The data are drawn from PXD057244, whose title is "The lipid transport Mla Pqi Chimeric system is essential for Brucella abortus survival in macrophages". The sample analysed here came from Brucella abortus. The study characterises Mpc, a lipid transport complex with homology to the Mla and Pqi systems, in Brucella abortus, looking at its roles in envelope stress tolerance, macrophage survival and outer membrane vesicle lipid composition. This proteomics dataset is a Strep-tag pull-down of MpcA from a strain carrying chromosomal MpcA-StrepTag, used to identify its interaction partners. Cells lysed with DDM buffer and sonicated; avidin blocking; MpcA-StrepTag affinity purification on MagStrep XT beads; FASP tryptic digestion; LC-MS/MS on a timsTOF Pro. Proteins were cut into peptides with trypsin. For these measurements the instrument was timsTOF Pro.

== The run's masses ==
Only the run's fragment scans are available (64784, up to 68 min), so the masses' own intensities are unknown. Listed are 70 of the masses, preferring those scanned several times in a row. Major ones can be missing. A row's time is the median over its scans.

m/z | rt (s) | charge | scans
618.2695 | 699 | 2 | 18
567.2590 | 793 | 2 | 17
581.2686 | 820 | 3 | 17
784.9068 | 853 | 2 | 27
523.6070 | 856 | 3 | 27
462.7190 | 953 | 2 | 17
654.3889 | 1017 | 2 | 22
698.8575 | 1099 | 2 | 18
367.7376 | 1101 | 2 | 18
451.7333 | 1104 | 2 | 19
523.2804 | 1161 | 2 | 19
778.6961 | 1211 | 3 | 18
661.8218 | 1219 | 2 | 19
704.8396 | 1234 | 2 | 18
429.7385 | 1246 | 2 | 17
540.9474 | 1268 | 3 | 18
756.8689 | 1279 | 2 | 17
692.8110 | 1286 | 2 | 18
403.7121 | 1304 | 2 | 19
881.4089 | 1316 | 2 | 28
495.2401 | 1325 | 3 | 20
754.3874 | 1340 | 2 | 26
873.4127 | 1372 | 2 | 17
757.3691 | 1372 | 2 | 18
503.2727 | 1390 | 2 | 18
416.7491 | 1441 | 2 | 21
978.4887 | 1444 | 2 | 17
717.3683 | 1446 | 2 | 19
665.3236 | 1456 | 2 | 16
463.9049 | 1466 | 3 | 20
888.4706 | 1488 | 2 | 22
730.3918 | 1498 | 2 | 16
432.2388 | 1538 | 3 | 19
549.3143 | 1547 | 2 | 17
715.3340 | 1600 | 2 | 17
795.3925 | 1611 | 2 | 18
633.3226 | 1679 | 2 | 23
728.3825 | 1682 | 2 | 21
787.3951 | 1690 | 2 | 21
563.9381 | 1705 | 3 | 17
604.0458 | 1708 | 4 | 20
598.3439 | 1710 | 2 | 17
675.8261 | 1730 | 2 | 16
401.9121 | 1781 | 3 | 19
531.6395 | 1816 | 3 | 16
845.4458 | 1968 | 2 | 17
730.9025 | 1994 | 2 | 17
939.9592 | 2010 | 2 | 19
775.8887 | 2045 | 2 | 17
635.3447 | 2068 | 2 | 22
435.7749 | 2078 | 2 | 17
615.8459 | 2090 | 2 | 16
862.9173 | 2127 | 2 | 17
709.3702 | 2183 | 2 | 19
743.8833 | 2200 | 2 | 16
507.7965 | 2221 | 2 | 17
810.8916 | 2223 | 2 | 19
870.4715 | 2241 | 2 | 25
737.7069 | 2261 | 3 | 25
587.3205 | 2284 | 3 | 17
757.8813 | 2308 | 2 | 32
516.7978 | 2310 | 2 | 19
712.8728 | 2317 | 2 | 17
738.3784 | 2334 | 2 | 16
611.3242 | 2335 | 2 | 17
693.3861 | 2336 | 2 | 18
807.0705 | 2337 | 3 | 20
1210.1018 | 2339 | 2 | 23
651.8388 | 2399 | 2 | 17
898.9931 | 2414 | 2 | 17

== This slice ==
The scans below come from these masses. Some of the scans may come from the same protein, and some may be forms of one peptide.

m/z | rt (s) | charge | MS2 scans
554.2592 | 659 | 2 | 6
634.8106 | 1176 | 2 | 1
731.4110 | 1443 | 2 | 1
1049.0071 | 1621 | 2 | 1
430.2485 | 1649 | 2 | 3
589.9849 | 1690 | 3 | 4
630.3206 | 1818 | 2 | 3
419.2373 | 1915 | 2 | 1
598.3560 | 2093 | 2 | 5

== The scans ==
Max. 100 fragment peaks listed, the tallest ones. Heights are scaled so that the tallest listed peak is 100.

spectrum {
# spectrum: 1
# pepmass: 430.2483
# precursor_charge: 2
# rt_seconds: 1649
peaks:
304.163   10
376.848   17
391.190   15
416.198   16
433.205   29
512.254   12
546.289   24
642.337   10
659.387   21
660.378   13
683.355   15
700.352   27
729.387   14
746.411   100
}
Proposed peptide: ISLLEER
Certainty: firm, 99%
From: Dihydrodipicolinate synthase family protein (BruAb1_2025, Q57AK8)
Explained peaks:
* 304.163 = y2
* 433.205 = y3
* 546.289 = y4
* 642.337 = y5-17
* 729.387 = y6-17
* 746.411 = y6

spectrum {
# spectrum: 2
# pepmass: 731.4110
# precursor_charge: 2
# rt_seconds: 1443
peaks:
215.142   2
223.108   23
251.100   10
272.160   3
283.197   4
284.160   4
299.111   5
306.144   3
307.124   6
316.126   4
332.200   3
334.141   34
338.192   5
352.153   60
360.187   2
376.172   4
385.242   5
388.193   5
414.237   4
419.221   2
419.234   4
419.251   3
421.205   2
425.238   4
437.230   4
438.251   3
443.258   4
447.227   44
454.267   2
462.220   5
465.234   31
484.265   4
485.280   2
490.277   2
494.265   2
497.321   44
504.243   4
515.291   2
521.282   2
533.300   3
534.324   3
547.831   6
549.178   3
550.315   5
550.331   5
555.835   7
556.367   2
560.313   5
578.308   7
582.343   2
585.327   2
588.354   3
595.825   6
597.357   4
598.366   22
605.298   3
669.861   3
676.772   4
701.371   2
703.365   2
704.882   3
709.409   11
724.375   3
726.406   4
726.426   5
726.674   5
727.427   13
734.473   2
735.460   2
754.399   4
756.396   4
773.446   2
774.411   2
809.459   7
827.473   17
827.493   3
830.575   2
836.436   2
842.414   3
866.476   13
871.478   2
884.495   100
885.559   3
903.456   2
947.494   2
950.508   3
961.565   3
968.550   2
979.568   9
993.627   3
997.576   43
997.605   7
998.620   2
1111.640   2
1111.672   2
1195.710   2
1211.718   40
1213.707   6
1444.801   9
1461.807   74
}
Proposed peptide: SYTLIGTQTPRPK
Certainty: firm, 99%
From: Dihydrodipicolinate synthase family protein (BruAb1_2025, Q57AK8)
Explained peaks:
* 223.108 = a2
* 251.100 = b2
* 272.160 = int(IGT)
* 334.141 = b3-18
* 352.153 = b3
* 385.242 = int(TLIG)
* 414.237 = y7^2
* 447.227 = b4-18
* 465.234 = b4
* 497.321 = y4
* 555.835 = y10^2
* 560.313 = b5-18
* 578.308 = b5
* 597.357 = y11-18^2
* 598.366 = y5
* 709.409 = y6-17
* 726.426 = y6
* 809.459 = y7-18
* 827.473 = y7
* 866.476 = y8-18
* 884.495 = y8
* 947.494 = b9-18
* 979.568 = y9-18
* 997.576 = y9
* 1211.718 = y11
* 1461.807 = precursor

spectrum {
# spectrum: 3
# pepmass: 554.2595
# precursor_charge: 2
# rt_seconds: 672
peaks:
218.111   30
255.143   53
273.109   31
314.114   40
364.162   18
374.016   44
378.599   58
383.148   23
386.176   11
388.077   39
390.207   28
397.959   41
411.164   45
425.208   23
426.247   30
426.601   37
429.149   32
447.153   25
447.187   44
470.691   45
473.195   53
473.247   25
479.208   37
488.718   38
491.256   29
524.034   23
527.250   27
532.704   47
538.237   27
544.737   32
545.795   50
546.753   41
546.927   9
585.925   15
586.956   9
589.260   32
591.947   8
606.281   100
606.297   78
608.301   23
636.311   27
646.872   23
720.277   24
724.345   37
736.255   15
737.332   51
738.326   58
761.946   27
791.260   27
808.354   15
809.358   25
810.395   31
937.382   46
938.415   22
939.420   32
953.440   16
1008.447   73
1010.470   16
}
Proposed peptide: VAEAMDTSQR
Certainty: firm, 99%
From: Dihydrodipicolinate synthase family protein (BruAb1_2025, Q57AK8)
Explained peaks:
* 390.207 = y3
* 473.247 = y4-18
* 491.256 = y4
* 589.260 = y5-17
* 606.281 = y5
* 737.332 = y6
* 808.354 = y7
* 1008.447 = y9

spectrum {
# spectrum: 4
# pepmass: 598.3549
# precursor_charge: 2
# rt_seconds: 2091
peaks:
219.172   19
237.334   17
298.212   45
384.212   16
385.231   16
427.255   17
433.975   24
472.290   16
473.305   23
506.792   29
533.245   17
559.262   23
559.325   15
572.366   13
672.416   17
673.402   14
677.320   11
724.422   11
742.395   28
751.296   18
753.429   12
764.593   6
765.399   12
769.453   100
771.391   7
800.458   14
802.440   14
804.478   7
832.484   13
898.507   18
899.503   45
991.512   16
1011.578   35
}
Proposed peptide: AIIEPTVPLSR
Certainty: firm, 99%
From: Dihydrodipicolinate synthase family protein (BruAb1_2025, Q57AK8)
Explained peaks:
* 298.212 = b3
* 385.231 = y7^2
* 427.255 = b4
* 472.290 = y4
* 672.416 = y6
* 724.422 = b7
* 769.453 = y7
* 898.507 = y8
* 1011.578 = y9

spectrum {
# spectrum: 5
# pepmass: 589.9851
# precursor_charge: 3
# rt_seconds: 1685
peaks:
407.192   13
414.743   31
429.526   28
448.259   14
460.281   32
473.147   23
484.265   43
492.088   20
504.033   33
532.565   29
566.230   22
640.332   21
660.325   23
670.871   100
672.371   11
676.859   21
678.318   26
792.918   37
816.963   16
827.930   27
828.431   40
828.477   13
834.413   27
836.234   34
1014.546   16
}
Proposed peptide: LADQANVLDRPDLATR
Certainty: good, 90%
From: Dihydrodipicolinate synthase family protein (BruAb1_2025, Q57AK8)
Explained peaks:
* 414.743 = y7^2
* 460.281 = y4
* 670.871 = y12^2
* 672.371 = y6
* 827.930 = y15^2
* 828.431 = y15^2 M+1
* 828.477 = y7

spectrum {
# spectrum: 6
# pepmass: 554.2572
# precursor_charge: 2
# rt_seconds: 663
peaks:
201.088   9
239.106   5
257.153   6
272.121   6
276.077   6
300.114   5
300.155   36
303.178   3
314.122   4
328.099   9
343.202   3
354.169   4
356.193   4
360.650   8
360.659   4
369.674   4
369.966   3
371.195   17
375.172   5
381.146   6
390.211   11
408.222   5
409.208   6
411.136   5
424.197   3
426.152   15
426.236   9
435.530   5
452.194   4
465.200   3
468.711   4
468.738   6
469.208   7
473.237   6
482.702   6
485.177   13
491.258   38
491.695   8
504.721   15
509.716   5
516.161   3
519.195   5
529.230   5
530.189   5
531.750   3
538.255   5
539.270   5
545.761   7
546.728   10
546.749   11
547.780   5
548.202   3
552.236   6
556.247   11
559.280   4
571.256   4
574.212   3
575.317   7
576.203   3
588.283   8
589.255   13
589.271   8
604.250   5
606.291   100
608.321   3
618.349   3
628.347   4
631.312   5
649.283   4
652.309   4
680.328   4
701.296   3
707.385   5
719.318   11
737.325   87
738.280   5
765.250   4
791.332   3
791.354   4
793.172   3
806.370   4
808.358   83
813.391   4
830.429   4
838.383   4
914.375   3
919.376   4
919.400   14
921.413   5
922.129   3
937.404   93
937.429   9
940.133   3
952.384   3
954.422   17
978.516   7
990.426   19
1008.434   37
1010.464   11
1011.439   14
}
Same precursor as scan 3 and at about the same time. Recurring here: that scan's y3, y4, y5, y6, y7 and y9.
Proposed peptide: VAEAMDTSQR
Certainty: firm, 99%
From: Dihydrodipicolinate synthase family protein (BruAb1_2025, Q57AK8)
Explained peaks:
* 201.088 = int(AE)
* 300.155 = b3
* 303.178 = y2
* 360.650 = y6-17^2
* 371.195 = b4
* 390.211 = y3
* 469.208 = y8^2
* 491.258 = y4
* 504.721 = y9^2
* 588.283 = y5-18
* 589.255 = y5-17
* 606.291 = y5
* 719.318 = y6-18
* 737.325 = y6
* 791.332 = y7-17
* 808.358 = y7
* 919.400 = y8-18
* 937.404 = y8
* 990.426 = y9-18
* 1008.434 = y9

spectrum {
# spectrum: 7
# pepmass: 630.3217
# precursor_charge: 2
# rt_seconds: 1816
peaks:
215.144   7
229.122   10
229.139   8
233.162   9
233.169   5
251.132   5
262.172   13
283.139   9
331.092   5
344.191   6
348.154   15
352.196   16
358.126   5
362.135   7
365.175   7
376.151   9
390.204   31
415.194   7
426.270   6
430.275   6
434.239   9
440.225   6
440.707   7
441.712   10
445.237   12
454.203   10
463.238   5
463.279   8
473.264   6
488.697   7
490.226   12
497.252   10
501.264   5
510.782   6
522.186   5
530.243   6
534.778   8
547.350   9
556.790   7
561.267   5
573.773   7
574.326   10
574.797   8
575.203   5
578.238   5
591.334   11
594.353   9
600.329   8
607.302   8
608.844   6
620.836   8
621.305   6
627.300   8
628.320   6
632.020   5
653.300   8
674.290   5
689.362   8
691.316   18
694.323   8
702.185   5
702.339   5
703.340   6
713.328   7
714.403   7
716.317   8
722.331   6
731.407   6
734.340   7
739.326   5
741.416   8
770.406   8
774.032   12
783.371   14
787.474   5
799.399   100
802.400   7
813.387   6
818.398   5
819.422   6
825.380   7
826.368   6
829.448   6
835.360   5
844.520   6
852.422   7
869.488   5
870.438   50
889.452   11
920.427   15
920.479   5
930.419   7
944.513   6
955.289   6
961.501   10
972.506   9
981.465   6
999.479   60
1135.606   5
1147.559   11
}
Proposed peptide: IFEAPTQYYK
Certainty: firm, 99%
From: Dihydrodipicolinate synthase family protein (BruAb1_2025, Q57AK8)
Explained peaks:
* 233.162 = a2
* 348.154 = int(FEA)
* 390.204 = b3
* 573.773 = y9^2
* 621.305 = precursor-18^2
* 702.339 = y5
* 799.399 = y6
* 852.422 = y7-18
* 870.438 = y7
* 981.465 = y8-18
* 999.479 = y8

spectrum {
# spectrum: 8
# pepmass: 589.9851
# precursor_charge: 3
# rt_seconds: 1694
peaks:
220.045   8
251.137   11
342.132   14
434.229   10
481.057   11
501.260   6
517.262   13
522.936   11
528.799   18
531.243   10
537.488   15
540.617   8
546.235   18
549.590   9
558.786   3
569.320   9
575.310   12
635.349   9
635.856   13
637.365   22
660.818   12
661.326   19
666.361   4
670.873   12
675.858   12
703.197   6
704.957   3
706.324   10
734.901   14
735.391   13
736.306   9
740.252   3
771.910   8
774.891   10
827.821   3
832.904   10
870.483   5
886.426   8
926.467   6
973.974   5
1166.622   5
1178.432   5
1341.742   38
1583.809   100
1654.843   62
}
Proposed peptide: LADQANVLDRPDLATR
Certainty: good, 90%
From: Dihydrodipicolinate synthase family protein (BruAb1_2025, Q57AK8)
Explained peaks:
* 528.799 = y9^2
* 569.320 = y10-18^2
* 575.310 = y5
* 635.349 = y11^2
* 635.856 = y11^2 M+1
* 670.873 = y12^2
* 734.901 = y13^2
* 926.467 = y8-17
* 1583.809 = y14
* 1654.843 = y15

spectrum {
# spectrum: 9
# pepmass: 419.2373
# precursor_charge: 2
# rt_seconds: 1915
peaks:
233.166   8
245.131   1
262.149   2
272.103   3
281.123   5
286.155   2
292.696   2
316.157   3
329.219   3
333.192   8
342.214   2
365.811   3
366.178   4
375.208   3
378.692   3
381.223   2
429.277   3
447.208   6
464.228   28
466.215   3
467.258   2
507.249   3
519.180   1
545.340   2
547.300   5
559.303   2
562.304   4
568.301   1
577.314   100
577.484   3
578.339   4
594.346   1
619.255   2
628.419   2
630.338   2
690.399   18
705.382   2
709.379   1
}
Proposed peptide: FILMASR
Certainty: firm, 99%
From: Dihydrodipicolinate synthase family protein (BruAb1_2025, Q57AK8)
Explained peaks:
* 233.166 = a2
* 245.131 = int(LM)
* 262.149 = y2
* 316.157 = y3-17
* 333.192 = y3
* 447.208 = y4-17
* 464.228 = y4
* 559.303 = y5-18
* 577.314 = y5
* 690.399 = y6

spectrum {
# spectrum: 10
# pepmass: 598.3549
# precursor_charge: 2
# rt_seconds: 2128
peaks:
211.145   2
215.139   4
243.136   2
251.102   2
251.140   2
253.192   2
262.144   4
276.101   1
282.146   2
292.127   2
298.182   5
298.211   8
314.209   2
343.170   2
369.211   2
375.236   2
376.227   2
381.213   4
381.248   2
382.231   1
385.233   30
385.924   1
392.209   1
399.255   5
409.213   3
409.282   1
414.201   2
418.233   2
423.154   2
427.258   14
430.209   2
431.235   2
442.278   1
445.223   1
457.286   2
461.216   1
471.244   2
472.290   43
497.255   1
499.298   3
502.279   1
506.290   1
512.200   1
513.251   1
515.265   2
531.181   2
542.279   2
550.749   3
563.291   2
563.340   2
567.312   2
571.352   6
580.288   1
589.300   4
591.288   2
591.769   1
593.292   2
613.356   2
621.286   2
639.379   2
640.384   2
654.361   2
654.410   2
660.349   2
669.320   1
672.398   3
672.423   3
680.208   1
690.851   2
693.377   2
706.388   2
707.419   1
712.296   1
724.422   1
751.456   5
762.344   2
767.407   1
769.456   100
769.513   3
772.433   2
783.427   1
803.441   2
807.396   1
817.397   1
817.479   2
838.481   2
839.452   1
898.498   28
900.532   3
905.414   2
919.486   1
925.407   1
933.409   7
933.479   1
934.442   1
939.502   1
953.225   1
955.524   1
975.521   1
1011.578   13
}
The same precursor as scan 4. Recurring here: that scan's b3, b4, b7, y4, y7, y7^2, y8 and y9.
Proposed peptide: AIIEPTVPLSR
Certainty: firm, 99%
From: Dihydrodipicolinate synthase family protein (BruAb1_2025, Q57AK8)
Explained peaks:
* 211.145 = int(PL)
* 298.211 = b3
* 375.236 = y3
* 376.227 = y7-18^2
* 385.233 = y7^2
* 427.258 = b4
* 472.290 = y4
* 506.290 = y9^2
* 571.352 = y5
* 672.398 = y6
* 724.422 = b7
* 751.456 = y7-18
* 769.456 = y7
* 898.498 = y8
* 1011.578 = y9

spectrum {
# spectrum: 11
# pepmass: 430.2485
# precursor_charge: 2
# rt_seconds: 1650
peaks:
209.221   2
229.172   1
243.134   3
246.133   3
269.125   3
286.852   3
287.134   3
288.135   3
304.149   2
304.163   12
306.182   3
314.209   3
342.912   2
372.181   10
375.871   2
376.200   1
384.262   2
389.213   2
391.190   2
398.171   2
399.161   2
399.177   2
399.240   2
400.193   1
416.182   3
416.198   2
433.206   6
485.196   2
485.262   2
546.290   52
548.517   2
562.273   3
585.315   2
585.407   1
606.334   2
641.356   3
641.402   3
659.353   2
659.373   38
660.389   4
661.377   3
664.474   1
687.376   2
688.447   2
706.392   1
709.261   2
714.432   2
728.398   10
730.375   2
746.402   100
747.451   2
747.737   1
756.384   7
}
The same precursor as scan 1 and at about the same time. The peaks in common include that scan's y2, y3, y4 and y6.
Proposed peptide: ISLLEER
Certainty: firm, 99%
From: Dihydrodipicolinate synthase family protein (BruAb1_2025, Q57AK8)
Explained peaks:
* 243.134 = int(LE)
* 287.134 = y2-17
* 304.163 = y2
* 314.209 = b3
* 372.181 = int(LEE)
* 416.182 = y3-17
* 433.206 = y3
* 485.262 = int(LLEE)
* 546.290 = y4
* 659.373 = y5
* 728.398 = y6-18
* 746.402 = y6

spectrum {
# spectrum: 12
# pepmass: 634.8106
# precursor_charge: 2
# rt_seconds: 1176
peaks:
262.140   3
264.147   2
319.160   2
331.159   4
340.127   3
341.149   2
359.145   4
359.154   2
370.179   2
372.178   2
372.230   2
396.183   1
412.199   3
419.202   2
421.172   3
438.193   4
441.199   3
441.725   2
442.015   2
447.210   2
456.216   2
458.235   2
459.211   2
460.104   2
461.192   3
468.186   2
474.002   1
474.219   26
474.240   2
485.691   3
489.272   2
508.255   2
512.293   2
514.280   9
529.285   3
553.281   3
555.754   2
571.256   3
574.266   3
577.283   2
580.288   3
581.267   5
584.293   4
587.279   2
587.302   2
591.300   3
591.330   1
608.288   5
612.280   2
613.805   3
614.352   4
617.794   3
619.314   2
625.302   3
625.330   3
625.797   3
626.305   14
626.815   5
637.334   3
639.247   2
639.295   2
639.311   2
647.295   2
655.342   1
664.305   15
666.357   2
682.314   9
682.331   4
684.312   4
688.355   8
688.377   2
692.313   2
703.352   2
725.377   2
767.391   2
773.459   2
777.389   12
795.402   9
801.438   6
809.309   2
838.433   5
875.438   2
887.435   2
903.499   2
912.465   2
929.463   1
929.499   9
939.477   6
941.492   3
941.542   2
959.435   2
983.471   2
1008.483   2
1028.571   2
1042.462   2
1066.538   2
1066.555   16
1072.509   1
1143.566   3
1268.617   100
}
Proposed peptide: SDHQLTLPDDK
Certainty: firm, 99%
From: Dihydrodipicolinate synthase family protein (BruAb1_2025, Q57AK8)
Explained peaks:
* 262.140 = y2
* 340.127 = b3
* 359.154 = y3-18
* 441.199 = int(LPDD)
* 456.216 = y4-18
* 468.186 = b4
* 474.219 = y4
* 581.267 = b5
* 587.302 = y5
* 591.300 = y10^2
* 625.797 = precursor-18^2
* 626.305 = precursor-17^2
* 664.305 = b6-18
* 682.314 = b6
* 688.355 = y6
* 777.389 = b7-18
* 795.402 = b7
* 801.438 = y7
* 875.438 = b8-17
* 912.465 = y8-17
* 929.499 = y8
* 1066.555 = y9
* 1268.617 = precursor
Probable co-eluting peptide: SDKTASFTLDGK, charge 2, m/z 635.32; its peaks: y3 319.160, b3 331.159, y7 767.391, y8 838.433, y9 939.477

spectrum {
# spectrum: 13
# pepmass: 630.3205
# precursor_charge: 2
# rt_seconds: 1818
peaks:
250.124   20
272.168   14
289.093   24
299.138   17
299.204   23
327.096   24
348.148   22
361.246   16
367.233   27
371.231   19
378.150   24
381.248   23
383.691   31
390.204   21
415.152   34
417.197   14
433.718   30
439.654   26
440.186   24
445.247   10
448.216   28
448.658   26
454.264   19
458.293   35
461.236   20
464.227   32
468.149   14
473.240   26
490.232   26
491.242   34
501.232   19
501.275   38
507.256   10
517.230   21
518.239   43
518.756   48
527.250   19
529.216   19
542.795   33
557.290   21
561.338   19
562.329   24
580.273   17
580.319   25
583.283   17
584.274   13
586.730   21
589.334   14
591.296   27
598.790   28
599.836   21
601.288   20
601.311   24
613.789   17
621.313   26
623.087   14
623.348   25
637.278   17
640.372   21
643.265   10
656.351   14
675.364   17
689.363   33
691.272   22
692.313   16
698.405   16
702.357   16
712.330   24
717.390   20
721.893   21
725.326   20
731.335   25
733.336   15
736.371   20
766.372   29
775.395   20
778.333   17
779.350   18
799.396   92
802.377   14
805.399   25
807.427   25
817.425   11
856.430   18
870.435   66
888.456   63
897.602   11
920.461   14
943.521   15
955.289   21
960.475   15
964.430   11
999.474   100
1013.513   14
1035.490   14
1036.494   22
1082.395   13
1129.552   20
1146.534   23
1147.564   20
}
Same precursor as scan 7 and at about the same time. Shared peaks include that scan's b3, y6, y7 and y8.
Proposed peptide: IFEAPTQYYK
Certainty: firm, 99%
From: Dihydrodipicolinate synthase family protein (BruAb1_2025, Q57AK8)
Explained peaks:
* 390.204 = b3
* 461.236 = b4
* 473.240 = y3
* 491.242 = y8-18^2
* 583.283 = y4-18
* 584.274 = y4-17
* 601.288 = y4
* 621.313 = precursor-18^2
* 702.357 = y5
* 799.396 = y6
* 870.435 = y7
* 999.474 = y8
* 1146.534 = y9

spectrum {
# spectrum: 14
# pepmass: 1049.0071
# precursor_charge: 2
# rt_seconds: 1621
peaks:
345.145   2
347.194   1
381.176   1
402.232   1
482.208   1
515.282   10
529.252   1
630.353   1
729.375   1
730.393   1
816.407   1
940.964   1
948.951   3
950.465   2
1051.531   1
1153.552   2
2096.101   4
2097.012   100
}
Proposed peptide: TVTGADLASGAGTDHLDPAEAK
Certainty: good, 90%
From: Dihydrodipicolinate synthase family protein (BruAb1_2025, Q57AK8)
Explained peaks:
* 347.194 = y3
* 515.282 = y5
* 729.375 = b8
* 816.407 = b9
* 948.951 = y20^2
* 1153.552 = y11
* 2097.012 = precursor

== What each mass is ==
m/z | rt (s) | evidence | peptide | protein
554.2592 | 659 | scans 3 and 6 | VAEAMDTSQR | Dihydrodipicolinate synthase family protein (Q57AK8)
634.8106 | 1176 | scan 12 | SDHQLTLPDDK | Dihydrodipicolinate synthase family protein (Q57AK8)
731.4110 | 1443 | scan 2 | SYTLIGTQTPRPK | Dihydrodipicolinate synthase family protein (Q57AK8)
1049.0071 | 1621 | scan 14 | TVTGADLASGAGTDHLDPAEAK | Dihydrodipicolinate synthase family protein (Q57AK8)
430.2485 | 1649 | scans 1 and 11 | ISLLEER | Dihydrodipicolinate synthase family protein (Q57AK8)
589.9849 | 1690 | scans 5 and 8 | LADQANVLDRPDLATR | Dihydrodipicolinate synthase family protein (Q57AK8)
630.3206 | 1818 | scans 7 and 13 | IFEAPTQYYK | Dihydrodipicolinate synthase family protein (Q57AK8)
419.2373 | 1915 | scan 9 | FILMASR | Dihydrodipicolinate synthase family protein (Q57AK8)
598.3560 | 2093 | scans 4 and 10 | AIIEPTVPLSR | Dihydrodipicolinate synthase family protein (Q57AK8)

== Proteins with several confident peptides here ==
- Scans 1, 2, 3, 4, 5, 6, 7, 8, 9, 10, 11, 12, 13 and 14: 9 peptides of Dihydrodipicolinate synthase family protein (BruAb1_2025, Q57AK8). These scans cover residues 2-12, 17-29, 79-88, 110-131, 154-160, 232-238, 304-314, 316-325 and 362-377 of its 389 residues.